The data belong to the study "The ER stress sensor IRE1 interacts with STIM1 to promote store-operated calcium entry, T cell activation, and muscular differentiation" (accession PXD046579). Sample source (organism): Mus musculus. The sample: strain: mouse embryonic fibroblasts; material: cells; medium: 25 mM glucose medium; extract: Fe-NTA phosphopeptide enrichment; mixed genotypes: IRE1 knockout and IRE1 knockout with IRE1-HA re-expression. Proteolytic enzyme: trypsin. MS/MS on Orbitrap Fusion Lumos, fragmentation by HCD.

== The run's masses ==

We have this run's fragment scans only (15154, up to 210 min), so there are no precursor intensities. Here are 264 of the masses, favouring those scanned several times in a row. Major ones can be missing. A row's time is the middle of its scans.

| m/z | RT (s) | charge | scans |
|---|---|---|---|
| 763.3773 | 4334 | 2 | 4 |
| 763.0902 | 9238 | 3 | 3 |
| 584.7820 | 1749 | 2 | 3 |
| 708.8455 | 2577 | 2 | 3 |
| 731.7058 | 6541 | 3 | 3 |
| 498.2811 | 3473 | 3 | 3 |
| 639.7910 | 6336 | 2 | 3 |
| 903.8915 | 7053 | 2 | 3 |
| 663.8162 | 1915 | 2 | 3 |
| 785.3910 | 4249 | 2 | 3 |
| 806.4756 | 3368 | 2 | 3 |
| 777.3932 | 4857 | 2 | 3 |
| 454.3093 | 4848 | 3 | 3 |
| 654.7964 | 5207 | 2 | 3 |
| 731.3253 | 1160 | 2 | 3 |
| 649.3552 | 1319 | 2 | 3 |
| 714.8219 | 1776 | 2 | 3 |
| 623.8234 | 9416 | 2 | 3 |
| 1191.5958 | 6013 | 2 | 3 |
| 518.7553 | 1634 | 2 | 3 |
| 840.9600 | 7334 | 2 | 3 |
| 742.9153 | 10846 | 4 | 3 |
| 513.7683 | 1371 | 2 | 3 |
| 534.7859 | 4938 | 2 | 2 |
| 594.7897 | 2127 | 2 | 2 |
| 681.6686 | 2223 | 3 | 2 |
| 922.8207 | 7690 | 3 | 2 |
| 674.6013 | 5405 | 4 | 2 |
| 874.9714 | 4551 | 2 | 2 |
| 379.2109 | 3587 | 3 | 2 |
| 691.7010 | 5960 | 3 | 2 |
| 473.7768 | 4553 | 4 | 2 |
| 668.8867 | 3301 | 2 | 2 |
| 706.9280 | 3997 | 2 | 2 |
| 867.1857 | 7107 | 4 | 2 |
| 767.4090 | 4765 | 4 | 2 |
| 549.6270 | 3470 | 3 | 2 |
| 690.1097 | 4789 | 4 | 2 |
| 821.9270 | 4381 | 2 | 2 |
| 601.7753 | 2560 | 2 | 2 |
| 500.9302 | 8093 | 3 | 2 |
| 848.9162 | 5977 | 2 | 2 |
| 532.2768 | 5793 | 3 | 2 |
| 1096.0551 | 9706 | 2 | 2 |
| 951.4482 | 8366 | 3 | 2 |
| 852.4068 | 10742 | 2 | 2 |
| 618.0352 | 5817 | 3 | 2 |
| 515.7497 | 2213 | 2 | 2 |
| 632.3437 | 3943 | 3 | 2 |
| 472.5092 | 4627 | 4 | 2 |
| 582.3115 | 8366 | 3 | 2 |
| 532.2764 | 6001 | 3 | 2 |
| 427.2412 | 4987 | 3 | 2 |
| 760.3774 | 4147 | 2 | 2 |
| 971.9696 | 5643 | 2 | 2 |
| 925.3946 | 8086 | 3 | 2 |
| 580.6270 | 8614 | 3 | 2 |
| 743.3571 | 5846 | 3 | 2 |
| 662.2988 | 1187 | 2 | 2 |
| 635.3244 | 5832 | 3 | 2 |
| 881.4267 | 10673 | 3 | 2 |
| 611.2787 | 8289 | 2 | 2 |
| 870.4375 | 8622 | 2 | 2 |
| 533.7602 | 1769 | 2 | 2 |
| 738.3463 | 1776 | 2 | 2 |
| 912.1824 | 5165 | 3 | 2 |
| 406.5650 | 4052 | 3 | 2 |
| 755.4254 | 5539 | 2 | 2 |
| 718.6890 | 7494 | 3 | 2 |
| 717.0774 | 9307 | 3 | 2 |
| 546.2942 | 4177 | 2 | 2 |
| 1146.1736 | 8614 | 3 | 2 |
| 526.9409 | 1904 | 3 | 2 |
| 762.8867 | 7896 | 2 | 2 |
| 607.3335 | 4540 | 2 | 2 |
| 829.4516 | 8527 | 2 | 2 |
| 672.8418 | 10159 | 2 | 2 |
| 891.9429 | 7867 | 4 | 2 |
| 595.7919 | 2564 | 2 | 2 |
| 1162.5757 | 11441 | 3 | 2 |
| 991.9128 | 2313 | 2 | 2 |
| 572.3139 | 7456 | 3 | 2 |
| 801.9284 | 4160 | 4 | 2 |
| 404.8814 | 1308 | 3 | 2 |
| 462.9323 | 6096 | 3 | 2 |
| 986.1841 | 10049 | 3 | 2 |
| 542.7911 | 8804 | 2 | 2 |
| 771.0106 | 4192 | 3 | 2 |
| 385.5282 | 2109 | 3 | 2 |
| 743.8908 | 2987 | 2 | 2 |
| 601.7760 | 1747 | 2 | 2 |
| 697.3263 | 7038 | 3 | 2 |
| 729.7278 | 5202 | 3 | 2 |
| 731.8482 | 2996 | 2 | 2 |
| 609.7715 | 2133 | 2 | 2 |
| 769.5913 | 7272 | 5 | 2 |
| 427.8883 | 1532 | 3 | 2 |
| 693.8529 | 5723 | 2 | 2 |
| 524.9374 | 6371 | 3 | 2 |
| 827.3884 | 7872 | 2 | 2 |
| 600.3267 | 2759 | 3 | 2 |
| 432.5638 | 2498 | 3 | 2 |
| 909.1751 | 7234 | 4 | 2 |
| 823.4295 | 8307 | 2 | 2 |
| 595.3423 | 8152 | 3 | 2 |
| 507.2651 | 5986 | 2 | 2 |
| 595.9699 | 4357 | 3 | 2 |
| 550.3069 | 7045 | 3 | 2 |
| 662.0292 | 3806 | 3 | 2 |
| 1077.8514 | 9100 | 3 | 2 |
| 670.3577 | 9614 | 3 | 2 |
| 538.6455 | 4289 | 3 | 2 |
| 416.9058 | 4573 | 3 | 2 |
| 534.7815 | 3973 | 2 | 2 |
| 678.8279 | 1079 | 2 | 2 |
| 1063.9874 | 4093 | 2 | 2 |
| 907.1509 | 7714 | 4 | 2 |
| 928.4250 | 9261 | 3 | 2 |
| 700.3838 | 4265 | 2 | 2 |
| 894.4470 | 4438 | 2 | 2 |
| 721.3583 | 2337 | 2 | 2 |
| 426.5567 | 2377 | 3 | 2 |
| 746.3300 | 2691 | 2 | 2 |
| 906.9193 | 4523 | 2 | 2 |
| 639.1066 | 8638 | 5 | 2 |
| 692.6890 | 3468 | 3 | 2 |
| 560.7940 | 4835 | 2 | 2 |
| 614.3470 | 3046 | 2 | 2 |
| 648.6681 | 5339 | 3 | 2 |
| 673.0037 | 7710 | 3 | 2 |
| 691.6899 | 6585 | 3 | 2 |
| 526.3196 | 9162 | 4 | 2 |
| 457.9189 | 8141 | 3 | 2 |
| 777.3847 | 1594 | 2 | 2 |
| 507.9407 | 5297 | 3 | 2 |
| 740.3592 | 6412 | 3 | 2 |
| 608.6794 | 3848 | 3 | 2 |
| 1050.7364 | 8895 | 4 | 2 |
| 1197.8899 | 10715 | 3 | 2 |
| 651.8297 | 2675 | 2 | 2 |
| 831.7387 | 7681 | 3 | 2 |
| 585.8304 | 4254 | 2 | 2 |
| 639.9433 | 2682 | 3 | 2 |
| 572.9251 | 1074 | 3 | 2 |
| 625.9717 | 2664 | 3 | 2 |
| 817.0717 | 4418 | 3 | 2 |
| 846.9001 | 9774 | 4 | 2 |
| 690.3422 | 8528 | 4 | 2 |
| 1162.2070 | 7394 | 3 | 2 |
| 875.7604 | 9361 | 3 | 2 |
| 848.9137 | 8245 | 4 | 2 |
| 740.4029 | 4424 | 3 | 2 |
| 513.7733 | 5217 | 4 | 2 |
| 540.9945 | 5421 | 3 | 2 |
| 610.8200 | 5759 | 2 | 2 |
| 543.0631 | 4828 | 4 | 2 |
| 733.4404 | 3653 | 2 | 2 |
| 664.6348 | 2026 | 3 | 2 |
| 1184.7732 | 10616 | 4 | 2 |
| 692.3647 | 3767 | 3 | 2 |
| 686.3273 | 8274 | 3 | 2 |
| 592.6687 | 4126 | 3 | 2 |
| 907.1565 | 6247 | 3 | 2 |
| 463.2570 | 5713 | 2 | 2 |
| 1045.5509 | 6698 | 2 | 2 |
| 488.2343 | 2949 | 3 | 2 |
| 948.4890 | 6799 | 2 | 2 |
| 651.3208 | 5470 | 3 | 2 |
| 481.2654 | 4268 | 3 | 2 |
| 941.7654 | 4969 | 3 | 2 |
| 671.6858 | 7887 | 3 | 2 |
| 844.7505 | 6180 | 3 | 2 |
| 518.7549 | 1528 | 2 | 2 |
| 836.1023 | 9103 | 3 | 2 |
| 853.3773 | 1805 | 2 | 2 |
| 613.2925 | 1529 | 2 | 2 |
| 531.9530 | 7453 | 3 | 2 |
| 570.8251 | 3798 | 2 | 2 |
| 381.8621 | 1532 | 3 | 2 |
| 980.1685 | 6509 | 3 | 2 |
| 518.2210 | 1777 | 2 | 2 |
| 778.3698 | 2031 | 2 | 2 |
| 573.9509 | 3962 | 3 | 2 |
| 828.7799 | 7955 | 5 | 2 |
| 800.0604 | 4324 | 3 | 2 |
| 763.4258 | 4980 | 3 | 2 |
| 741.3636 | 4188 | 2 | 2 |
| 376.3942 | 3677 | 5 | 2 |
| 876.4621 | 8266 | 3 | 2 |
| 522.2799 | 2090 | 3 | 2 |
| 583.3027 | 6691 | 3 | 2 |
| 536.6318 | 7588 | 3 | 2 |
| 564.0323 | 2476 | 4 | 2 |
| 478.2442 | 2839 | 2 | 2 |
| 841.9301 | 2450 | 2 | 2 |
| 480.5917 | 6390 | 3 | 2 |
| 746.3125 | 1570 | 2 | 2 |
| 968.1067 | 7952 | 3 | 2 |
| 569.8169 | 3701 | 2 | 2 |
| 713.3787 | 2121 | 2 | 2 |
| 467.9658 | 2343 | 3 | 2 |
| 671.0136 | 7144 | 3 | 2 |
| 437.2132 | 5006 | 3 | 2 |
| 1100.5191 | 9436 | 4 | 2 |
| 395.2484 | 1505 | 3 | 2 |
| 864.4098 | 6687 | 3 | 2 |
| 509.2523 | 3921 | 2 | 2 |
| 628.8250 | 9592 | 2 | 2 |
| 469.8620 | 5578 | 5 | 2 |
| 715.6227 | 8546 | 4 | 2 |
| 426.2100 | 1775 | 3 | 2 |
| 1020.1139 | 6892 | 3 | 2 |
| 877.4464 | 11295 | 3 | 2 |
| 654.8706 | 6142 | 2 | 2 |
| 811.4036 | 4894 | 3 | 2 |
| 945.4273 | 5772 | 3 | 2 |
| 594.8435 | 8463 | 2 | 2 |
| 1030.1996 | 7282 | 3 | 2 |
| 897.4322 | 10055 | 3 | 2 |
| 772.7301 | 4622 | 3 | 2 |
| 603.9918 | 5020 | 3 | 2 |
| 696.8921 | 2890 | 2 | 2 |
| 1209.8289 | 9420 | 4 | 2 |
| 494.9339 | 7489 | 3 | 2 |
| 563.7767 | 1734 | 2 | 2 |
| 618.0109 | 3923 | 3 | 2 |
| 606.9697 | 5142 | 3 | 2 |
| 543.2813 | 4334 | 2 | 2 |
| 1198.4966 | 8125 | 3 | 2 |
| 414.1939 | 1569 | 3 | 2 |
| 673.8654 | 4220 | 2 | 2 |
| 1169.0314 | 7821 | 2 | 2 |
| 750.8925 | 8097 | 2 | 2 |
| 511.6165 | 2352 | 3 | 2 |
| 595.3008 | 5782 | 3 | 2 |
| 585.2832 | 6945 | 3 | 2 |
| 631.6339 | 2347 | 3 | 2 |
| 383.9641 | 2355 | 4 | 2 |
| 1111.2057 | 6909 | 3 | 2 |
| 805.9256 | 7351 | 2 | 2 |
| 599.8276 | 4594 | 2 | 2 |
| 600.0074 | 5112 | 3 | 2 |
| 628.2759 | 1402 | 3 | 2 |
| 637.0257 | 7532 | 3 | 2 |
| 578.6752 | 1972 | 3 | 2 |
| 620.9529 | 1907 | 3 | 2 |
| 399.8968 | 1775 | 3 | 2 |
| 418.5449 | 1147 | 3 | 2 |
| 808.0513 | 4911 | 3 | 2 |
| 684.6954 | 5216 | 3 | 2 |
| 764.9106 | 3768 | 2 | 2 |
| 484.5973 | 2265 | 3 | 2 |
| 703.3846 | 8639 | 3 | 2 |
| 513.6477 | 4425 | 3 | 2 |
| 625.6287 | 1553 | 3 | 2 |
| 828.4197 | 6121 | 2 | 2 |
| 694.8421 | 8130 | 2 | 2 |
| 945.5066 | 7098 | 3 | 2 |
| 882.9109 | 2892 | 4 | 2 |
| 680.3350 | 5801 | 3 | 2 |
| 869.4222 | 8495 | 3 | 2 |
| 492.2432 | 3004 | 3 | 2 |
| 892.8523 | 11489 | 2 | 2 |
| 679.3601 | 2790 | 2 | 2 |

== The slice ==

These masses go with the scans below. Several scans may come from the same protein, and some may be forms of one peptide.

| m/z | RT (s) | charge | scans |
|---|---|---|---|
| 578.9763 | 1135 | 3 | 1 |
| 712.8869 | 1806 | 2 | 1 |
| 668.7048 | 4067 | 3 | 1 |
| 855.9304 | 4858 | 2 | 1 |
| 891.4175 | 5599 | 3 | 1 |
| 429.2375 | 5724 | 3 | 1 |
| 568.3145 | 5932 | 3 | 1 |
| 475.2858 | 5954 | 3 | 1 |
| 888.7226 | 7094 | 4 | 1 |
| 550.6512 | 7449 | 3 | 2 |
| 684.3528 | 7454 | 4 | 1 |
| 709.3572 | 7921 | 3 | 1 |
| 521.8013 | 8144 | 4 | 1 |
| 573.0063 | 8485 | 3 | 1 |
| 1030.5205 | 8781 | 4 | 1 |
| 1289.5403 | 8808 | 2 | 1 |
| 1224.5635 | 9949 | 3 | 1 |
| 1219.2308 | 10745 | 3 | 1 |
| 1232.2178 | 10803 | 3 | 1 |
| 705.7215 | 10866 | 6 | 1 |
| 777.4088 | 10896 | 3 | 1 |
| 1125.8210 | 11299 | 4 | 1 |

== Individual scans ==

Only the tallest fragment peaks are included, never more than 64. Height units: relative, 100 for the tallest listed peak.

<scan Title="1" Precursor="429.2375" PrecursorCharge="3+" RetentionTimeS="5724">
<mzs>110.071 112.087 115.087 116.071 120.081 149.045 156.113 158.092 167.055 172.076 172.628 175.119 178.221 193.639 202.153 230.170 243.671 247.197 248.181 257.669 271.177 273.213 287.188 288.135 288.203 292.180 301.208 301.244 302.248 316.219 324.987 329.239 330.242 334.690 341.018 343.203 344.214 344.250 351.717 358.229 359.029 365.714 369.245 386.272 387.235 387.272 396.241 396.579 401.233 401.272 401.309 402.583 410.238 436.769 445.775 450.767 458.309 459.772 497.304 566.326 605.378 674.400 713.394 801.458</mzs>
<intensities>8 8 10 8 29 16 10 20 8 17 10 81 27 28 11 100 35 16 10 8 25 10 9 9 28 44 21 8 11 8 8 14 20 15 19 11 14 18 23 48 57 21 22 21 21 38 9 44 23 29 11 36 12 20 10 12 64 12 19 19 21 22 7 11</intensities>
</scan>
Peptide call: [TMT6plex]-RQS[Phospho]FAVLR
Match probability: 0.99
Protein: Protein phosphatase Slingshot homolog 3 (Ssh3, Q8K330)
Annotated peaks:
- y1 +R, 175.119
- y2 +L, 288.203
- y3 +V, 387.272
- y4 +A, 458.309
- y5 +F, 605.378
- b1 +[TMT6plex]-R, 386.272
- b1^2, 193.639
- b2^2 +Q, 257.669
- y1-NH3, 158.092
- y2-NH3, 271.177
- y6-H3PO4, 674.400
- b2-NH3, 497.304
- b3-H3PO4^2, 292.180
- b4-H3PO4^2, 365.714
- b5-H3PO4, 801.458
- b5-H3PO4^2, 401.233
- b6-H3PO4^2, 450.767
- parent-H3PO4^3, 396.579
- imm(R-NH3), 112.087
- imm(F), 120.081
- whole tag, 230.170

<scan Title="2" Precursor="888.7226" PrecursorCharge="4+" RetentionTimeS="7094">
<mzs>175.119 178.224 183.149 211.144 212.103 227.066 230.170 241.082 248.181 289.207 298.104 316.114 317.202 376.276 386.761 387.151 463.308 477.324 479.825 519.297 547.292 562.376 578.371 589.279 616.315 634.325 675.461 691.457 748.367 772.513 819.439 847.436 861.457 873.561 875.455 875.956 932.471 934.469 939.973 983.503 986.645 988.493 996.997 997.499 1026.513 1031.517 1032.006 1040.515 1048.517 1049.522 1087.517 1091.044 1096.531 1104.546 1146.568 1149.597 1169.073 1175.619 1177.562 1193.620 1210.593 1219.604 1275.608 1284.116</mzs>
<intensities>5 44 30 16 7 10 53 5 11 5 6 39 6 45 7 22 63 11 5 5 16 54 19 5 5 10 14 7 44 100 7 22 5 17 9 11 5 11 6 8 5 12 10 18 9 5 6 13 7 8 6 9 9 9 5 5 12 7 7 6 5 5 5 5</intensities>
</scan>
Peptide call: unknown

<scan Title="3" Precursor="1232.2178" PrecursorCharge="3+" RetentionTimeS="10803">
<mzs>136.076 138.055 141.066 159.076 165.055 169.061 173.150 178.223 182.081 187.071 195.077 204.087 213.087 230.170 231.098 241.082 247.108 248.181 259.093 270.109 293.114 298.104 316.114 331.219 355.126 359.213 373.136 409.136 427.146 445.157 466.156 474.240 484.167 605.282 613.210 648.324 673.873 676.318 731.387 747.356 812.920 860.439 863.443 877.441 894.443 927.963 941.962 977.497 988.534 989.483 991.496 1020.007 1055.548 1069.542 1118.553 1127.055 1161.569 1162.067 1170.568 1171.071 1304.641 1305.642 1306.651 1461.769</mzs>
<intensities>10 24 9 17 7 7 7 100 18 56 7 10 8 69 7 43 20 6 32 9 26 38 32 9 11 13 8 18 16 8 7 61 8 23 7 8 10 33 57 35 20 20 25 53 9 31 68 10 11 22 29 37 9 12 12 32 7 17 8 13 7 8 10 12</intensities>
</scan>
Peptide call: [TMT6plex]-EDMAALEK[TMT6plex]DYEEVGVDSVEGEGEEEGEEY
Match probability: 0.99
Protein: Tubulin alpha-1A chain (Tuba1a, P68369) (or a close relative)
Annotated peaks:
- y1 +Y, 182.081
- b1 +[TMT6plex]-E, 359.213
- b2 +D, 474.240
- b3 +M, 605.282
- b4 +A, 676.318
- b5 +A, 747.356
- b6 +L, 860.439
- b7 +E, 989.483
- b8^2 +K[TMT6plex], 673.873
- b9 +D, 1461.769
- b9^2, 731.387
- b10^2 +Y, 812.920
- b11^2 +E, 877.441
- b12^2 +E, 941.962
- b13^2 +V, 991.496
- b14^2 +G, 1020.007
- b15^2 +V, 1069.542
- b16^2 +D, 1127.055
- b17^2 +S, 1170.568
- y2-H2O, 293.114
- b17-H2O^2, 1161.569
- b17-NH3^2, 1162.067
- a1, 331.219
- a4, 648.324
- int EG-CO, 159.076
- int EG-H2O, 169.061
- int EG, 187.071
- int EE-CO, 231.098
- int EE-H2O, 241.082
- int EE, 259.093
- int EGE-H2O, 298.104
- int EGE, 316.114
- int EGEG, 373.136
- int EGEE, 445.157
- imm(Y), 136.076
- whole tag, 230.170
- b17^2 iso1, 1171.071

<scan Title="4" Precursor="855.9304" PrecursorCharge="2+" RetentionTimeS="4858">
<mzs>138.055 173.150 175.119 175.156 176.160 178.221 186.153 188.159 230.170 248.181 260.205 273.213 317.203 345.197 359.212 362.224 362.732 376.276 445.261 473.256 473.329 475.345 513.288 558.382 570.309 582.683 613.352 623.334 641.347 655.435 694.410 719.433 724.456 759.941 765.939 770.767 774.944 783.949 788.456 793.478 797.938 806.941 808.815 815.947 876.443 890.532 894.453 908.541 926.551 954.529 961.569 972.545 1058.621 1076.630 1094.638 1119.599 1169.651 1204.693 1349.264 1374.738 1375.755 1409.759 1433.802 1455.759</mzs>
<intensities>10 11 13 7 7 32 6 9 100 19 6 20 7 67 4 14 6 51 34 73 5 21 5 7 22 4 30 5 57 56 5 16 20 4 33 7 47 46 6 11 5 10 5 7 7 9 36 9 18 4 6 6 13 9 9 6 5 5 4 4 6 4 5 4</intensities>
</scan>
Peptide call: [TMT6plex]-DQPAPSS[Phospho]PM[Oxidation]VK[TMT6plex]
Match probability: 0.85
Competing matches: [TMT6plex]-DQPAPS[Phospho]SPM[Oxidation]VK[TMT6plex] - 0.10
The peaks do not settle the modification site.
Protein: Chromosome transmission fidelity protein 18 homolog (Chtf18, Q8BIW9)
Annotated peaks for the first candidate:
- y1 +K[TMT6plex], 376.276
- y2 +V, 475.345
- y4 +PM[Oxidation], 719.433
- b1 +[TMT6plex]-D, 345.197
- b2 +Q, 473.256
- b3 +P, 570.309
- b4 +A, 641.347
- y3-CH4SO, 558.382
- y4-CH4SO, 655.435
- y5-H3PO4, 788.456
- y7-H3PO4, 972.545
- b4-H2O, 623.334
- b7-H3PO4, 894.453
- a1, 317.203
- a2, 445.261
- a4, 613.352
- parent-H3PO4^2, 806.941
- whole tag, 230.170

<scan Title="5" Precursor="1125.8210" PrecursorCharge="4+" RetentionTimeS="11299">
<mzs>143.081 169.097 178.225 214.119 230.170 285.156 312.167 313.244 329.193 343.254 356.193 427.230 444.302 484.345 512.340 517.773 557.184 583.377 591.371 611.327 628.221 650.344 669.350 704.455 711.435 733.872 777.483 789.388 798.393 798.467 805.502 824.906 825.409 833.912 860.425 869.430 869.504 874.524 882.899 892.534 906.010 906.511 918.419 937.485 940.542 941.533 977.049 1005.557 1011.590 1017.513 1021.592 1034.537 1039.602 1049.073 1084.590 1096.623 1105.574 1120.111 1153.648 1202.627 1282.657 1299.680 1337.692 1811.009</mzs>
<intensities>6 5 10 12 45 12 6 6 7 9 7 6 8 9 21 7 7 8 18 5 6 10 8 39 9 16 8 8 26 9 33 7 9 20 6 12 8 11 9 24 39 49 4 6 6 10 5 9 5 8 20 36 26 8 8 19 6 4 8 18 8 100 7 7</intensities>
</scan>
Peptide call: [Acetyl]-PTSRVAPLLDNMEEAVESPEDK[TMT6plex]EFEYFSDAVFIPK[TMT6plex]
Match probability: 0.40
Protein: cDNA fis, clone TRACH3022910, highly similar to Mus musculus interferon-g induced GTPase (Gtpi-pending) (Q6ZQL9), if the peptide is right
Annotated peaks:
- b12, 1337.692
- b12^2, 669.350
- b13^2 +E, 733.872
- b14^2 +E, 798.393
- b15^2 +A, 833.912
- y16-H2O^2, 1202.627
- b14-H2O^2, 789.388
- b15-H2O^2, 824.906
- whole tag, 230.170
- b15-H2O^2 iso1, 825.409

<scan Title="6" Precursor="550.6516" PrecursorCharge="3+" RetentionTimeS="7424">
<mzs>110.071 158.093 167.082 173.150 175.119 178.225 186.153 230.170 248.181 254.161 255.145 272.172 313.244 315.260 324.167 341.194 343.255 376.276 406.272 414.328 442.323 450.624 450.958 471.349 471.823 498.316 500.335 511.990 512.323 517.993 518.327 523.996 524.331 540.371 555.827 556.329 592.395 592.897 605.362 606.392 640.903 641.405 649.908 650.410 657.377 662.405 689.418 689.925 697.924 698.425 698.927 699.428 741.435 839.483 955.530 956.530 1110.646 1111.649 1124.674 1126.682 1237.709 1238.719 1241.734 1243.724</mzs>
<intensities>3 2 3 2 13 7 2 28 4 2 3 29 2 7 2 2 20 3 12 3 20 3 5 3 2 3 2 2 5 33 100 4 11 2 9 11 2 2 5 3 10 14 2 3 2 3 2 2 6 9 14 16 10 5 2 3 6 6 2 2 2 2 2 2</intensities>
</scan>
Peptide call: [TMT6plex]-LVPSDK[TMT6plex]LS[Phospho]PR
Match probability: 0.99
Protein: Centrosomal protein of 170 kDa (Cep170, Q6A065)
Annotated peaks:
- y1 +R, 175.119
- y2 +P, 272.172
- b1 +[TMT6plex]-L, 343.255
- b2 +V, 442.323
- b5 +PSD, 741.435
- b7^2 +K[TMT6plex]L, 606.392
- y1-NH3, 158.093
- y2-H2O, 254.161
- y2-NH3, 255.145
- y3-H3PO4, 341.194
- y5-H3PO4^2, 406.272
- y8-H3PO4, 1110.646
- y8-H3PO4^2, 555.827
- y9-H3PO4^2, 605.362
- b8-H3PO4^2, 640.903
- a1, 315.260
- a2, 414.328
- parent-H3PO4^3, 517.993
- int PSDK[TMT6plex], 657.377
- whole tag, 230.170
- y8-H3PO4^2 iso1, 556.329
- b8-H3PO4^2 iso1, 641.405
- y8-H3PO4 iso1, 1111.649

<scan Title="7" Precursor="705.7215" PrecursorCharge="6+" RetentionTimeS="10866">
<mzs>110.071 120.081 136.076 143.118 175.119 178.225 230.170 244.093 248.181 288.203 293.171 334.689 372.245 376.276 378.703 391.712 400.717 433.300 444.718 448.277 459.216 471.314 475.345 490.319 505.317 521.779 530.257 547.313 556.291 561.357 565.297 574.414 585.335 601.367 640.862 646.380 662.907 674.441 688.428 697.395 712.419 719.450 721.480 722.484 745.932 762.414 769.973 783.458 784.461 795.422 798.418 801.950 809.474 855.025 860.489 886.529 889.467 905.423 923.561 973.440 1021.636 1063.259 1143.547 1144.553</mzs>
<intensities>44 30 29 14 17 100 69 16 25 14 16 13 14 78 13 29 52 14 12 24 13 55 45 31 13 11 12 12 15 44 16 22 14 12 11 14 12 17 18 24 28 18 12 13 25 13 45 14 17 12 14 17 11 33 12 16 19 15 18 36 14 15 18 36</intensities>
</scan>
Peptide call: [TMT6plex]-FAHTNIESLVK[TMT6plex]EYDDNGEGITIFRPLHLANK[TMT6plex]
Match probability: 0.90
Protein: Protein disulfide-isomerase A3 (Pdia3, P27773)
Annotated peaks:
- y1 +K[TMT6plex], 376.276
- y2 +N, 490.319
- y3 +A, 561.357
- y4 +L, 674.441
- y7 +PLH, 1021.636
- y9^2 +FR, 662.907
- y10^2 +I, 719.450
- y11^2 +T, 769.973
- y13^2 +GI, 855.025
- y24^3, 1063.259
- b2 +[TMT6plex]-FA, 448.277
- b3 +H, 585.335
- b3^2, 293.171
- b5^2 +TN, 400.717
- b7^2 +IE, 521.779
- b8^2 +S, 565.297
- b4-H2O^2, 334.689
- b5-H2O^2, 391.712
- b8-H2O^2, 556.291
- int GEG, 244.093
- imm(H), 110.071
- imm(F), 120.081
- imm(Y), 136.076
- whole tag, 230.170

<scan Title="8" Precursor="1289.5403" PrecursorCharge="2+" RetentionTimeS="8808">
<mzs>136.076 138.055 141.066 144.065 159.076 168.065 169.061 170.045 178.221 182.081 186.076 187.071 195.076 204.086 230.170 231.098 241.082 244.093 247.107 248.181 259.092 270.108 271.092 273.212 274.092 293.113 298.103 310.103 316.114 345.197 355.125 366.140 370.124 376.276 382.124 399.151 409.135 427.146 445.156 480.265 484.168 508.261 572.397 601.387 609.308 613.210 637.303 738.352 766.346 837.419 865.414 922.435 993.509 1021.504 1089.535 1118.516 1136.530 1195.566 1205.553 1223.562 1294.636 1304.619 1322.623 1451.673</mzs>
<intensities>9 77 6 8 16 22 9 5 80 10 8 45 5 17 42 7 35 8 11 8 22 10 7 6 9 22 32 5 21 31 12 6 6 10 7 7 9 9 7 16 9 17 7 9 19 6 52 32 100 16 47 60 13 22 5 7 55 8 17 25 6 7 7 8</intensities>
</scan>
Peptide call: [TMT6plex]-DYEEVGVDSVEGEGEEEGEEY
Match probability: 0.99
Protein: Tubulin alpha-1A chain (Tuba1a, P68369) (or a close relative)
Annotated peaks:
- y1 +Y, 182.081
- b1 +[TMT6plex]-D, 345.197
- b2 +Y, 508.261
- b3 +E, 637.303
- b4 +E, 766.346
- b5 +V, 865.414
- b6 +G, 922.435
- b7 +V, 1021.504
- b8 +D, 1136.530
- b9 +S, 1223.562
- b10 +V, 1322.623
- b11 +E, 1451.673
- y2-H2O, 293.113
- b8-H2O, 1118.516
- b9-H2O, 1205.553
- b10-H2O, 1304.619
- a2, 480.265
- a3, 609.308
- a4, 738.352
- a5, 837.419
- a7, 993.509
- a9, 1195.566
- a10, 1294.636
- int EG-CO, 159.076
- int EG-H2O, 169.061
- int EG, 187.071
- int EE-CO, 231.098
- int EE-H2O, 241.082
- int GEG, 244.093
- int EE, 259.092
- int EGE-H2O, 298.103
- int EGE, 316.114
- int EGEE, 445.156
- imm(Y), 136.076
- whole tag, 230.170

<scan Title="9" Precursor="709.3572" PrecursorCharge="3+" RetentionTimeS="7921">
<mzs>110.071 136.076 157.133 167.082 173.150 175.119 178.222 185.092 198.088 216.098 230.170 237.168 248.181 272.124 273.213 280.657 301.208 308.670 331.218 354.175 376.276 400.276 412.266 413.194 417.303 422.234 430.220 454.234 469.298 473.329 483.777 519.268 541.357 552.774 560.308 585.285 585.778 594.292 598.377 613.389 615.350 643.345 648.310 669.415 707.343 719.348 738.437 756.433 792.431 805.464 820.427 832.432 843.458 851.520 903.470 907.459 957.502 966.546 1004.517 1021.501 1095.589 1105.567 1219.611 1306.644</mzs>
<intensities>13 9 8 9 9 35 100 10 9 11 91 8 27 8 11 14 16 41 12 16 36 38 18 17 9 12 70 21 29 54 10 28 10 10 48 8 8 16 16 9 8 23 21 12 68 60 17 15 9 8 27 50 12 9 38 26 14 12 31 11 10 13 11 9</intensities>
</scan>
Peptide call: [TMT6plex]-AVC[Carbamidomethyl]M[Oxidation]LSNTTAIAEAW[Oxidation]AR
Match probability: 0.70
Protein: Tubulin alpha-1A chain (Tuba1a, P68369) (or a close relative), if the peptide is right
Annotated peaks:
- y1 +R, 175.119
- y4 +AW[Oxidation]A, 519.268
- y5 +E, 648.310
- y6 +A, 719.348
- y7 +I, 832.432
- y8 +A, 903.470
- y9 +T, 1004.517
- y10 +T, 1105.567
- y11 +N, 1219.611
- y12 +S, 1306.644
- b1 +[TMT6plex]-A, 301.208
- b2 +V, 400.276
- b3 +C[Carbamidomethyl], 560.308
- b4 +M[Oxidation], 707.343
- b5 +L, 820.427
- b6 +S, 907.459
- b7 +N, 1021.501
- y3-H2O, 430.220
- b4-CH4SO, 643.345
- b5-CH4SO, 756.433
- b6-CH4SO, 843.458
- b7-CH4SO, 957.502
- a1, 273.213
- a5, 792.431
- int AEA, 272.124
- whole tag, 230.170

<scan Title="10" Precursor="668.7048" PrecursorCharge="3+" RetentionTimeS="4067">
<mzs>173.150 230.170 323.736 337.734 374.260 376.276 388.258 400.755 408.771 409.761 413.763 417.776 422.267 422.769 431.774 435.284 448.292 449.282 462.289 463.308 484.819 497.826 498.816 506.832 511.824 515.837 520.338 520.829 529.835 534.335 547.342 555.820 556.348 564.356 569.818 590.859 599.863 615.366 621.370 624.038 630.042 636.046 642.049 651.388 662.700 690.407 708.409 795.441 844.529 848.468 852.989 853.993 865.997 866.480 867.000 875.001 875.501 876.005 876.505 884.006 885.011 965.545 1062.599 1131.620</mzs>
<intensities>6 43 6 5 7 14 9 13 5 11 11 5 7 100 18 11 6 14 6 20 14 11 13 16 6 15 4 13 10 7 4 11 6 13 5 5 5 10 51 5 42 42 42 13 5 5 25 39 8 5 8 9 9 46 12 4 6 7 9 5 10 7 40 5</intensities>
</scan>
Peptide call: [TMT6plex]-SK[TMT6plex]TS[Phospho]PVASGSTSK[TMT6plex]
Match probability: 0.98
Protein: Centrosomal protein of 170 kDa (Cep170, Q6A065)
Annotated peaks:
- y1 +K[TMT6plex], 376.276
- y2 +S, 463.308
- y3 +T, 564.356
- y4 +S, 651.388
- y5 +G, 708.409
- y6 +S, 795.441
- y7 +A, 866.480
- y8 +V, 965.545
- y9 +P, 1062.599
- b2^2 +[TMT6plex]-SK[TMT6plex], 337.734
- b3^2 +T, 388.258
- b6^2 +S[Phospho]PV, 569.818
- y7-H2O, 848.468
- y10-H3PO4, 1131.620
- b4-H3PO4, 844.529
- b4-H3PO4^2, 422.769
- b6-H3PO4^2, 520.829
- b7-H3PO4^2, 556.348
- b8-H3PO4^2, 599.863
- parent-H3PO4^3, 636.046
- parent-H2O^3, 662.700
- whole tag, 230.170

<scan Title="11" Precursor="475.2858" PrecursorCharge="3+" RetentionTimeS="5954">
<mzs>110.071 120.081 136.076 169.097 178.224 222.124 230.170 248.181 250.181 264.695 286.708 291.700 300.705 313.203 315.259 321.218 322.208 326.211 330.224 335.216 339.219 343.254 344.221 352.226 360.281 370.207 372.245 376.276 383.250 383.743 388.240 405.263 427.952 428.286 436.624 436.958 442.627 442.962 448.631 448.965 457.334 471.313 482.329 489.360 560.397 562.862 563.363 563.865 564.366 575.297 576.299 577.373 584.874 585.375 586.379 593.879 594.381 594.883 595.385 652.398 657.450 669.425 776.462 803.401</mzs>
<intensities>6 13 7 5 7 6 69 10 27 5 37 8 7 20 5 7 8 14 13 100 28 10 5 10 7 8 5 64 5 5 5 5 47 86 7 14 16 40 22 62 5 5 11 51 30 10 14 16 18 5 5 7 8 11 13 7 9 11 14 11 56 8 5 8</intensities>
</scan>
Peptide call: [TMT6plex]-LRTS[Phospho]PALK[TMT6plex]
Match probability: 0.90
Competing matches: [TMT6plex]-LRT[Phospho]SPALK[TMT6plex] - 0.10
The peaks do not settle the modification site.
Protein: Centrosomal protein of 170 kDa (Cep170, Q6A065)
Annotated peaks for the first candidate:
- y1 +K[TMT6plex], 376.276
- y2 +L, 489.360
- y3 +A, 560.397
- y4 +P, 657.450
- b1 +[TMT6plex]-L, 343.254
- b2^2 +R, 250.181
- b3^2 +T, 300.705
- b2-NH3, 482.329
- b3-H2O^2, 291.700
- b4-H3PO4, 669.425
- b4-H3PO4^2, 335.216
- b5-H3PO4^2, 383.743
- a1, 315.259
- parent-H3PO4^3, 442.627
- whole tag, 230.170

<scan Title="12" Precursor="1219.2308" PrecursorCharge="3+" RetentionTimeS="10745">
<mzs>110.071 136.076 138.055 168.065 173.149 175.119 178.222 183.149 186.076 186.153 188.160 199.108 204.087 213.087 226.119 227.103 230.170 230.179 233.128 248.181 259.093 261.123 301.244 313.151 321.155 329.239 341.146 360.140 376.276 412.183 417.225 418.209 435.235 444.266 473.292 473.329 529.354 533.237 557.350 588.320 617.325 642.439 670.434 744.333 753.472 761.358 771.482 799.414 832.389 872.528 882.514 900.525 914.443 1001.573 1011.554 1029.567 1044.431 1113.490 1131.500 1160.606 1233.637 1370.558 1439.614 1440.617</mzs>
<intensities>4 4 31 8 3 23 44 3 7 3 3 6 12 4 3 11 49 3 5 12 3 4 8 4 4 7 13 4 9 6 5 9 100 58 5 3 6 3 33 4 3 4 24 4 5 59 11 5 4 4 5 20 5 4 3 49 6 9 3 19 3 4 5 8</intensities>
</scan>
Peptide call: [TMT6plex]-VDIITEEMPENALPS[Phospho]DEDDK[TMT6plex]DPNDPYR
Match probability: 0.90
Protein: AP-3 complex subunit delta-1 (Ap3d1, O54774)
Annotated peaks:
- y1 +R, 175.119
- y3 +PY, 435.235
- y6 +PND, 761.358
- y8 +K[TMT6plex]D, 1233.637
- y8^2, 617.325
- b1 +[TMT6plex]-V, 329.239
- b2 +D, 444.266
- b3 +I, 557.350
- b4 +I, 670.434
- b5 +T, 771.482
- b6 +E, 900.525
- b7 +E, 1029.567
- b8 +M, 1160.606
- y2-NH3, 321.155
- y3-H2O, 417.225
- y3-NH3, 418.209
- y4-NH3, 533.237
- y6-NH3, 744.333
- b5-H2O, 753.472
- b6-H2O, 882.514
- b7-H2O, 1011.554
- a1, 301.244
- a3, 529.354
- a4, 642.439
- a6, 872.528
- a7, 1001.573
- int PE-CO, 199.108
- int DP, 213.087
- int PE, 227.103
- int PY-CO, 233.128
- int EE, 259.093
- int PY, 261.123
- int PEN, 341.146
- int TEE, 360.140
- int PENA, 412.183
- int DK[TMT6plex], 473.292
- int DDK[TMT6plex], 588.320
- imm(Y), 136.076
- whole tag, 230.170

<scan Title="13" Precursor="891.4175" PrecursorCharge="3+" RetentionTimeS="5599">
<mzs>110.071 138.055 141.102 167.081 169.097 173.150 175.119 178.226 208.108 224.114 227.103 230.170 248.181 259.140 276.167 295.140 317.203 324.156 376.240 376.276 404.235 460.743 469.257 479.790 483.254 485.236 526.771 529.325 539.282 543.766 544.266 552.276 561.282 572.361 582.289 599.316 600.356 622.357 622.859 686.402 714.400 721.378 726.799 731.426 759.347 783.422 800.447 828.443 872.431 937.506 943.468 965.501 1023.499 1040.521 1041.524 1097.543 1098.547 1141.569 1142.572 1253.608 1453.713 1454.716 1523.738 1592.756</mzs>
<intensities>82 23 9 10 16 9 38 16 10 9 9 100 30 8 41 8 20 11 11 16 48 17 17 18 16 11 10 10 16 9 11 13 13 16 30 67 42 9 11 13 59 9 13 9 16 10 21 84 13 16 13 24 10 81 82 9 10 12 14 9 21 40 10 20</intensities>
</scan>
Peptide call: [TMT6plex]-SSPVNNHSS[Phospho]PSQTPALC[Carbamidomethyl]PPETR
Match probability: 0.95
Protein: Centrosomal protein of 170 kDa (Cep170, Q6A065)
Annotated peaks:
- y1 +R, 175.119
- y2 +T, 276.167
- y5 +PPE, 599.316
- y6 +C[Carbamidomethyl], 759.347
- y7 +L, 872.431
- y8 +A, 943.468
- y9 +P, 1040.521
- y10 +T, 1141.569
- y13 +PSQ, 1453.713
- b1 +[TMT6plex]-S, 317.203
- b2 +S, 404.235
- b4 +PV, 600.356
- b5 +N, 714.400
- b6 +N, 828.443
- b7 +H, 965.501
- b7^2, 483.254
- b8^2 +S, 526.771
- y2-NH3, 259.140
- y4-NH3, 485.236
- y5-NH3, 582.289
- y9-NH3, 1023.499
- b9-H3PO4^2, 561.282
- a2, 376.240
- a4, 572.361
- a5, 686.402
- a6, 800.447
- a7, 937.506
- int PA-CO, 141.102
- int PA, 169.097
- int PE, 227.103
- int PPE, 324.156
- imm(H), 110.071
- whole tag, 230.170
- y9 iso1, 1041.524
- y10 iso1, 1142.572

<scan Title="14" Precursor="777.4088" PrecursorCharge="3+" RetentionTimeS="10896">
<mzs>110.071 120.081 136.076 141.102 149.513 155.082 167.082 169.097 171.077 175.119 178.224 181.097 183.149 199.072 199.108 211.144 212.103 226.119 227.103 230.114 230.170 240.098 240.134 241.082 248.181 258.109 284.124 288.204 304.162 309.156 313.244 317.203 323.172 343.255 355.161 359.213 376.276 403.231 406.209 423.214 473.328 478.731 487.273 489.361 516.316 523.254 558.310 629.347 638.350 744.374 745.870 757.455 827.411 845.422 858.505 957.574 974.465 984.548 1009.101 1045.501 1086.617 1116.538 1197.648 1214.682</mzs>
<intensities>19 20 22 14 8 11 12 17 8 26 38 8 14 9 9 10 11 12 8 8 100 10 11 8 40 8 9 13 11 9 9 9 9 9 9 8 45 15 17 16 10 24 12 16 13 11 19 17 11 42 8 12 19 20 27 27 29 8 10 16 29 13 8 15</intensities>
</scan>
Peptide call: [TMT6plex]-EQAADTEAAQEVTQLLVER
Match probability: 0.99
Protein: AP-3 complex subunit delta-1 (Ap3d1, O54774)
Annotated peaks:
- y1 +R, 175.119
- y2 +E, 304.162
- y3 +V, 403.231
- y4 +L, 516.316
- y6 +QL, 757.455
- y7 +T, 858.505
- y8 +V, 957.574
- y9 +E, 1086.617
- y10 +Q, 1214.682
- b1 +[TMT6plex]-E, 359.213
- b2 +Q, 487.273
- b3 +A, 558.310
- b4 +A, 629.347
- b5 +D, 744.374
- b6 +T, 845.422
- b7 +E, 974.465
- b8 +A, 1045.501
- b9 +A, 1116.538
- y10-NH3, 1197.648
- b6-H2O, 827.411
- int AAD, 258.109
- whole tag, 230.170

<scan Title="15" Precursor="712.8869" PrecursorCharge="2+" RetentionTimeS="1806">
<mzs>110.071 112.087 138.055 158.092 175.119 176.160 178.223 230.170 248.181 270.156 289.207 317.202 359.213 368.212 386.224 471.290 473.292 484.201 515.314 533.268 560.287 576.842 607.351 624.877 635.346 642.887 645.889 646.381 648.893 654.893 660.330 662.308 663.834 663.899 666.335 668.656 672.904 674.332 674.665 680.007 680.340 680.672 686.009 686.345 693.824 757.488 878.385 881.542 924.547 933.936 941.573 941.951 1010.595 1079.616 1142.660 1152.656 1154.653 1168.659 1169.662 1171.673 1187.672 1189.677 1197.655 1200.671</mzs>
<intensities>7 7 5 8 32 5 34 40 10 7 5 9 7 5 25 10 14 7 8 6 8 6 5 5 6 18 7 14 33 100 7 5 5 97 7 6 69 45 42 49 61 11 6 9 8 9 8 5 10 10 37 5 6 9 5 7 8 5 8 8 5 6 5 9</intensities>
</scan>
Peptide call: [TMT6plex]-SS[Phospho]PSPQK[TMT6plex]R
Match probability: 0.99
Protein: AP-3 complex subunit delta-1 (Ap3d1, O54774)
Annotated peaks:
- y1 +R, 175.119
- y4 +PQK[TMT6plex], 757.488
- y6 +PS, 941.573
- y6^2, 471.290
- b1 +[TMT6plex]-S, 317.202
- b2 +S[Phospho], 484.201
- y1-NH3, 158.092
- y6-NH3, 924.547
- y7-H3PO4, 1010.595
- b2-H3PO4, 386.224
- b7-H3PO4^2, 576.842
- a1, 289.207
- parent-H3PO4^2, 663.899
- imm(R-NH3), 112.087
- whole tag, 230.170

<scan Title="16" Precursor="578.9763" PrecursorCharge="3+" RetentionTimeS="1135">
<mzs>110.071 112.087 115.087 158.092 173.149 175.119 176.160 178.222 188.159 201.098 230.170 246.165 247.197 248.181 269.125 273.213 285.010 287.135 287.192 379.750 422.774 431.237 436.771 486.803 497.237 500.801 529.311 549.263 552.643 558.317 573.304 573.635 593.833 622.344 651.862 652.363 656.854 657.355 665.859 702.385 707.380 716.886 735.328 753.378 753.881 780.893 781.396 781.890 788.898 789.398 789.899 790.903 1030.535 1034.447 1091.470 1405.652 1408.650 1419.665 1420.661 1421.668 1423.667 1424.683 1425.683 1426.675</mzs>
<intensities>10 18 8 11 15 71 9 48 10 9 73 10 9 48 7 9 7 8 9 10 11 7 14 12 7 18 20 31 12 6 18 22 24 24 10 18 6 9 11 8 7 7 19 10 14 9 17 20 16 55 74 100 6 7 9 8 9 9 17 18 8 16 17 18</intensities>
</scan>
Peptide call: [TMT6plex]-GK[TMT6plex]GGNQGEGSTER
Match probability: 0.99
Protein: Acyl-CoA 6-desaturase (Fads2, Q9Z0R9)
Annotated peaks:
- y1 +R, 175.119
- y5, 549.263
- y7 +GE, 735.328
- y10 +GNQ, 1034.447
- y11 +G, 1091.470
- b1 +[TMT6plex]-G, 287.192
- b4^2 +K[TMT6plex]GG, 379.750
- b5^2 +N, 436.771
- b6^2 +Q, 500.801
- b7^2 +G, 529.311
- b8^2 +E, 593.833
- b9^2 +G, 622.344
- b10^2 +S, 665.859
- y1-NH3, 158.092
- y2-NH3, 287.135
- b10-H2O^2, 656.854
- b11-H2O^2, 707.380
- parent-NH3^3, 573.304
- imm(R-NH3), 112.087
- whole tag, 230.170
- parent-NH3^3 iso1, 573.635
- b10-H2O^2 iso1, 657.355

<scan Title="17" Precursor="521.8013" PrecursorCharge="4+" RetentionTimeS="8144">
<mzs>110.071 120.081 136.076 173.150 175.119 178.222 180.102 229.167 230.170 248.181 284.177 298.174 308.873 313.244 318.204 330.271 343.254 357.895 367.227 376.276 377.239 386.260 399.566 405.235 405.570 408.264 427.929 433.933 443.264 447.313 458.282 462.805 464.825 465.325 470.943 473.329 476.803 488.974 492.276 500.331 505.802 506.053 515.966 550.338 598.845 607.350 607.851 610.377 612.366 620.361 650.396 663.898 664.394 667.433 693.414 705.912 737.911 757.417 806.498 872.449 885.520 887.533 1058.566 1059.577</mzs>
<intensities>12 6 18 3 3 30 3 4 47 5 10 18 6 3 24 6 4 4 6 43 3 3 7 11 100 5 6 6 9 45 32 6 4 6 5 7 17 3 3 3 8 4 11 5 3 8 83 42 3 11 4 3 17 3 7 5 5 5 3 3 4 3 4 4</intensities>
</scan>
Peptide call: [TMT6plex]-LDHK[TMT6plex]FDLM[Oxidation]YAK[TMT6plex]
Match probability: 0.99
Protein: Tubulin alpha-1A chain (Tuba1a, P68369) (or a close relative)
Annotated peaks:
- y1 +K[TMT6plex], 376.276
- y2 +A, 447.313
- y3 +Y, 610.377
- y4 +M[Oxidation], 757.417
- b1 +[TMT6plex]-L, 343.254
- b2 +D, 458.282
- b3^2 +H, 298.174
- b4^2 +K[TMT6plex], 476.803
- b4^3, 318.204
- b5^2 +F, 550.338
- b5^3, 367.227
- b6^2 +D, 607.851
- b6^3, 405.570
- b7^2 +L, 664.394
- b7^3, 443.264
- b8^2 +M[Oxidation], 737.911
- b8^3, 492.276
- y4-CH4SO, 693.414
- y5-CH4SO, 806.498
- b6-H2O^2, 598.845
- parent-CH4SO^4, 505.802
- int K[TMT6plex]FD, 620.361
- imm(H), 110.071
- imm(F), 120.081
- imm(Y), 136.076
- whole tag, 230.170
- parent-CH4SO^4 iso1, 506.053

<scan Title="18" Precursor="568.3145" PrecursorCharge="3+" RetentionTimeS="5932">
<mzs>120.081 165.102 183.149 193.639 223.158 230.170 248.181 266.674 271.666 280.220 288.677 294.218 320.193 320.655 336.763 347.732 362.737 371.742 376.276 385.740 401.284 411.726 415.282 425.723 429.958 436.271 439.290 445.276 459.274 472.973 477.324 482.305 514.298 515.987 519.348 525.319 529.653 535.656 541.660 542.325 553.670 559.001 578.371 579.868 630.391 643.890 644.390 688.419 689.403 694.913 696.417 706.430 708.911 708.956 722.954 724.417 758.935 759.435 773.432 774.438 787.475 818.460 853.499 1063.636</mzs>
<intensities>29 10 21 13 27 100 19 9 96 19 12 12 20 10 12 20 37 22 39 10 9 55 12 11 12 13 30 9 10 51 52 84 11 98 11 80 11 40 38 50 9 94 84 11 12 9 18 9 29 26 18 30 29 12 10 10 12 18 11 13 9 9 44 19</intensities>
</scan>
Peptide call: [TMT6plex]-RSS[Phospho]PIFQTTK[TMT6plex]
Match probability: 0.90
Competing matches: [TMT6plex]-RS[Phospho]SPIFQTTK[TMT6plex] - 0.05
The peaks do not settle the modification site.
Protein: Nuclear factor of activated T-cells 5 (Nfat5, Q9WV30)
Annotated peaks for the first candidate:
- y1 +K[TMT6plex], 376.276
- y2 +T, 477.324
- y3 +T, 578.371
- y4 +Q, 706.430
- y5 +F, 853.499
- y7 +PI, 1063.636
- b1^2 +[TMT6plex]-R, 193.639
- b3^2 +SS[Phospho], 320.655
- b5^2 +PI, 425.723
- y4-H2O, 688.419
- y4-NH3, 689.403
- b3-H3PO4, 542.325
- b3-H3PO4^2, 271.666
- b4-H3PO4^2, 320.193
- b7-H3PO4^2, 514.298
- parent-H3PO4^3, 535.656
- imm(F), 120.081
- whole tag, 230.170

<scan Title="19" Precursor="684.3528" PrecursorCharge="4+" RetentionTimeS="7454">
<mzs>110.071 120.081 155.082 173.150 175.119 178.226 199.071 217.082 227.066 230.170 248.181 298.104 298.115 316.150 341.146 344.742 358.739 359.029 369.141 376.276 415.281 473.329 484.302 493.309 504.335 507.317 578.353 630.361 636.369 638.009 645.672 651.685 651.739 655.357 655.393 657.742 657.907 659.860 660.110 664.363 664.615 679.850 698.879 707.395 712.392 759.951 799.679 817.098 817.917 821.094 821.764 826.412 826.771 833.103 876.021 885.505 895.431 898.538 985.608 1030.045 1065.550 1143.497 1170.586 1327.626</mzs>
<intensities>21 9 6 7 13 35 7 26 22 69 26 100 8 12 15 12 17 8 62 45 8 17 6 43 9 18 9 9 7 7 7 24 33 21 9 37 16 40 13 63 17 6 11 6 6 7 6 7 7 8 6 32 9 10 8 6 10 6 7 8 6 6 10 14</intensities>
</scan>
Peptide call: [TMT6plex]-K[TMT6plex]EISS[Phospho]PARPC[Carbamidomethyl]SFEEAMK[TMT6plex]
Match probability: 0.85
Competing matches: [TMT6plex]-K[TMT6plex]EIS[Phospho]SPARPC[Carbamidomethyl]SFEEAMK[TMT6plex] - 0.10
The peaks do not settle the modification site.
Protein: Nuclear factor of activated T-cells 5 (Nfat5, Q9WV30)
Annotated peaks for the first candidate:
- y1 +K[TMT6plex], 376.276
- y2 +M, 507.317
- y3 +A, 578.353
- y4 +E, 707.395
- y9, 1327.626
- y12^2 +PAR, 826.412
- b2^2 +[TMT6plex]-K[TMT6plex]E, 358.739
- b3^2 +I, 415.281
- b5-H3PO4, 985.608
- b5-H3PO4^2, 493.309
- b14-H3PO4^2, 1030.045
- b15-H3PO4^2, 1065.550
- parent-H3PO4^4, 659.860
- parent-H2O^4, 679.850
- imm(F), 120.081
- whole tag, 230.170
- parent-H3PO4^4 iso1, 660.110

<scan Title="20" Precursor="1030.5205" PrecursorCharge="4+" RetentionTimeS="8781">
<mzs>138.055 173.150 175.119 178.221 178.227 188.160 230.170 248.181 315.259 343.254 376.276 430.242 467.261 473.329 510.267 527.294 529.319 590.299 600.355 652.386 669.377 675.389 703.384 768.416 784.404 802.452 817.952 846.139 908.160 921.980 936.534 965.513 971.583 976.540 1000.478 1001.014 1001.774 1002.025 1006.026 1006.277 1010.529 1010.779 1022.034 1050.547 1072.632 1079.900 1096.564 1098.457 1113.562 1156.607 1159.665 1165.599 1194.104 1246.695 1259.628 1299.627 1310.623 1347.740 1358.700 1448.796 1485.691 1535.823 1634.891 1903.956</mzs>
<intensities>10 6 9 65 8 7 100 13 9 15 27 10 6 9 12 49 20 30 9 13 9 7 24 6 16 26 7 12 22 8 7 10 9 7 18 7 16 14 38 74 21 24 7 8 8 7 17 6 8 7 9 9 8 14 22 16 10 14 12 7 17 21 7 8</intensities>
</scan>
Peptide call: [TMT6plex]-LGEAS[Phospho]DSELADADK[TMT6plex]ASVASEVSTTSSTSK[TMT6plex]PPTGR
Match probability: 0.80
Competing matches: [TMT6plex]-LGEASDS[Phospho]ELADADK[TMT6plex]ASVASEVSTTSSTSK[TMT6plex]PPTGR - 0.15
The peaks do not settle the modification site.
Protein: Centrosomal protein of 170 kDa (Cep170, Q6A065)
Annotated peaks for the first candidate:
- y1 +R, 175.119
- y4 +PTG, 430.242
- y5 +P, 527.294
- y7 +SK[TMT6plex], 971.583
- y8 +T, 1072.632
- y9 +S, 1159.665
- y10 +S, 1246.695
- y11 +T, 1347.740
- y12 +T, 1448.796
- y13 +S, 1535.823
- y13^2, 768.416
- y14 +V, 1634.891
- y14^2, 817.952
- y21^3, 846.139
- y23^3 +AD, 908.160
- y28^3, 1079.900
- b1 +[TMT6plex]-L, 343.254
- b3 +GE, 529.319
- b4 +A, 600.355
- b8, 1098.457
- y5-NH3, 510.267
- b5-H3PO4, 669.377
- b6-H3PO4, 784.404
- b8-H3PO4, 1000.478
- b9-H3PO4, 1113.562
- b11-H3PO4, 1299.627
- b13-H3PO4, 1485.691
- b14-H3PO4^2, 921.980
- b16-H3PO4^2, 1001.014
- b17-H3PO4^2, 1050.547
- b20-H3PO4^2, 1194.104
- a1, 315.259
- parent-H3PO4^4, 1006.026
- whole tag, 230.170
- parent-H3PO4^4 iso1, 1006.277

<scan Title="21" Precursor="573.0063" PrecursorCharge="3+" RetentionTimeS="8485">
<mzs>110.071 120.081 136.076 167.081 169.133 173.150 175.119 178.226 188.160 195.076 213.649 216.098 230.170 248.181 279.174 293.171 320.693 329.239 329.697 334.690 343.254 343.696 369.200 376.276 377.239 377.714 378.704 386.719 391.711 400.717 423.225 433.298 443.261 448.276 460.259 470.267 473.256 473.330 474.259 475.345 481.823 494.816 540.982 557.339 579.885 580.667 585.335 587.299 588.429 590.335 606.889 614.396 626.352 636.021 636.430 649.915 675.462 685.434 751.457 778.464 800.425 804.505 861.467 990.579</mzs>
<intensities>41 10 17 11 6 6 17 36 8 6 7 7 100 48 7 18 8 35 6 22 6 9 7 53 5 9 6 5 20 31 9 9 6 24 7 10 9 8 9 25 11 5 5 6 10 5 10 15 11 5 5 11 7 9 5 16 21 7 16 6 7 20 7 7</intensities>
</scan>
Relative to scan 7, this peptide measures about 2512.29 Da lighter. The peaks in common include scan 7's b2, b3, b3^2, b5^2 and y1.
Peptide call: [TMT6plex]-FAHTNIESLVK[TMT6plex]
Match probability: 0.99
Protein: Protein disulfide-isomerase A3 (Pdia3, P27773)
Annotated peaks:
- y1 +K[TMT6plex], 376.276
- y2 +V, 475.345
- y3 +L, 588.429
- y4 +S, 675.462
- y5 +E, 804.505
- b1 +[TMT6plex]-F, 377.239
- b2 +A, 448.276
- b3 +H, 585.335
- b3^2, 293.171
- b4^2 +T, 343.696
- b5 +N, 800.425
- b5^2, 400.717
- b4-H2O^2, 334.690
- b5-H2O^2, 391.711
- a3, 557.339
- imm(H), 110.071
- imm(F), 120.081
- whole tag, 230.170

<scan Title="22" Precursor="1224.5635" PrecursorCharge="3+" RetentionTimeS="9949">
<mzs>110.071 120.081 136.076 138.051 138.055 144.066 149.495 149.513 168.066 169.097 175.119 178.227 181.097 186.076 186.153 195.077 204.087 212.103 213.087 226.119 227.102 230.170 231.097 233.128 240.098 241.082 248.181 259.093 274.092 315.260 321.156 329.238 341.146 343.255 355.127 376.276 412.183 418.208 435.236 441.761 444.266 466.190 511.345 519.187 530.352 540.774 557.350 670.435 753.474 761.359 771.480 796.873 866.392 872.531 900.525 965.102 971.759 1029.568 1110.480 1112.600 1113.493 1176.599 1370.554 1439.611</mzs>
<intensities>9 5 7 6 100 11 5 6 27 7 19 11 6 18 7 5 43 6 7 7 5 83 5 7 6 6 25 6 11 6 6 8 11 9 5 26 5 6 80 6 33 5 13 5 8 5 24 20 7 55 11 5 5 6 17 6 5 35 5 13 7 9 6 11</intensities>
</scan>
Relative to scan 12, the neutral mass is about 16.00 Da heavier. Shared peaks include scan 12's b3, b4, b5, b6, b7, y1, y3 and y6. Shifted by that mass: that scan's b8 to 1176.599.
Peptide call: [TMT6plex]-VDIITEEM[Oxidation]PENALPS[Phospho]DEDDK[TMT6plex]DPNDPYR
Match probability: 0.90
Protein: AP-3 complex subunit delta-1 (Ap3d1, O54774)
Annotated peaks:
- y1 +R, 175.119
- y3 +PY, 435.236
- y6 +PND, 761.359
- y11^2, 796.873
- b1 +[TMT6plex]-V, 329.238
- b2 +D, 444.266
- b3 +I, 557.350
- b4 +I, 670.435
- b5 +T, 771.480
- b6 +E, 900.525
- b7 +E, 1029.568
- b8 +M[Oxidation], 1176.599
- y2-NH3, 321.156
- y3-NH3, 418.208
- b5-H2O, 753.474
- b8-CH4SO, 1112.600
- a6, 872.531
- int PEN, 341.146
- int PENA, 412.183
- imm(Y), 136.076
- whole tag, 230.170

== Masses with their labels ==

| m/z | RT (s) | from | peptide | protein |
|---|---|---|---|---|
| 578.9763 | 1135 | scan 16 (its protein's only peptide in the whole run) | [TMT6plex]-GK[TMT6plex]GGNQGEGSTER | Fads2 (rests on one peptide) |
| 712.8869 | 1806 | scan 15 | [TMT6plex]-SS[Phospho]PSPQK[TMT6plex]R | Ap3d1 |
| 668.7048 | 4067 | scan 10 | [TMT6plex]-SK[TMT6plex]TS[Phospho]PVASGSTSK[TMT6plex] | Cep170 |
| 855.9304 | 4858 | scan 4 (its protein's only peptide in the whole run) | [TMT6plex]-DQPAPSS[Phospho]PM[Oxidation]VK[TMT6plex] (site uncertain) | Chtf18 (rests on one peptide) |
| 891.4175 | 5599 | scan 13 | [TMT6plex]-SSPVNNHSS[Phospho]PSQTPALC[Carbamidomethyl]PPETR | Cep170 |
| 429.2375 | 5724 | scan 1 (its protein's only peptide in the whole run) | [TMT6plex]-RQS[Phospho]FAVLR | Ssh3 (rests on one peptide) |
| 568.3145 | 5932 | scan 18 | [TMT6plex]-RSS[Phospho]PIFQTTK[TMT6plex] (site uncertain) | Nfat5 |
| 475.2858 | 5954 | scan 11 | [TMT6plex]-LRTS[Phospho]PALK[TMT6plex] (site uncertain) | Cep170 |
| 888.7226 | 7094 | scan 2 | unassigned | - |
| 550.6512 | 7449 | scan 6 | [TMT6plex]-LVPSDK[TMT6plex]LS[Phospho]PR | Cep170 |
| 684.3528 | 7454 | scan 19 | [TMT6plex]-K[TMT6plex]EISS[Phospho]PARPC[Carbamidomethyl]SFEEAMK[TMT6plex] (site uncertain) | Nfat5 |
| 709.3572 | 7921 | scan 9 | [TMT6plex]-AVC[Carbamidomethyl]M[Oxidation]LSNTTAIAEAW[Oxidation]AR (uncertain) | Tuba1a (or a close relative), if the peptide is right |
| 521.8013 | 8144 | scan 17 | [TMT6plex]-LDHK[TMT6plex]FDLM[Oxidation]YAK[TMT6plex] | Tuba1a (or a close relative) |
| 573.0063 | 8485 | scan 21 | [TMT6plex]-FAHTNIESLVK[TMT6plex] | Pdia3 |
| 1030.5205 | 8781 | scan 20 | [TMT6plex]-LGEAS[Phospho]DSELADADK[TMT6plex]ASVASEVSTTSSTSK[TMT6plex]PPTGR (site uncertain) | Cep170 |
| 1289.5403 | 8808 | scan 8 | [TMT6plex]-DYEEVGVDSVEGEGEEEGEEY | Tuba1a (or a close relative) |
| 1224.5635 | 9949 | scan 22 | [TMT6plex]-VDIITEEM[Oxidation]PENALPS[Phospho]DEDDK[TMT6plex]DPNDPYR | Ap3d1 |
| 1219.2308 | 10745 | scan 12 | [TMT6plex]-VDIITEEMPENALPS[Phospho]DEDDK[TMT6plex]DPNDPYR | Ap3d1 |
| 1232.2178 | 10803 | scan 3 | [TMT6plex]-EDMAALEK[TMT6plex]DYEEVGVDSVEGEGEEEGEEY | Tuba1a (or a close relative) |
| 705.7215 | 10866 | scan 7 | [TMT6plex]-FAHTNIESLVK[TMT6plex]EYDDNGEGITIFRPLHLANK[TMT6plex] | Pdia3 |
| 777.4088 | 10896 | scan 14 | [TMT6plex]-EQAADTEAAQEVTQLLVER | Ap3d1 |
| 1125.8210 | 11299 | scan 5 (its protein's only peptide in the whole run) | [Acetyl]-PTSRVAPLLDNMEEAVESPEDK[TMT6plex]EFEYFSDAVFIPK[TMT6plex] (only a guess) | cDNA fis, clone TRACH3022910, highly similar to Mus musculus interferon-g induced GTPase (Gtpi-pending) (Q6ZQL9), if the peptide is right (rests on one peptide) |

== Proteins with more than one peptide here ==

- Scans 3, 8 and 17: 3 peptides of Tubulin alpha-1A chain (Tuba1a, P68369). These scans cover residues 391-401 and 423-451 of its 451 residues. Each could also come from a close relative. Scan 9 may belong here too.
- Scans 6, 10, 11, 13 and 20: 5 peptides of Centrosomal protein of 170 kDa (Cep170, Q6A065). These scans cover residues 1066-1078, 1098-1131, 1181-1190, 1247-1254 and 1521-1542 of its 1588 residues.
- Scans 7 and 21: 2 peptides of Protein disulfide-isomerase A3 (Pdia3, P27773). These scans cover residues 184-214 of its 505 residues.
- Scans 12, 14, 15 and 22: 3 peptides of AP-3 complex subunit delta-1 (Ap3d1, O54774). These scans cover residues 538-556, 685-692 and 770-796 of its 1199 residues.
- Scans 18 and 19: 2 peptides of Nuclear factor of activated T-cells 5 (Nfat5, Q9WV30). These scans cover residues 556-572 and 616-625 of its 1534 residues.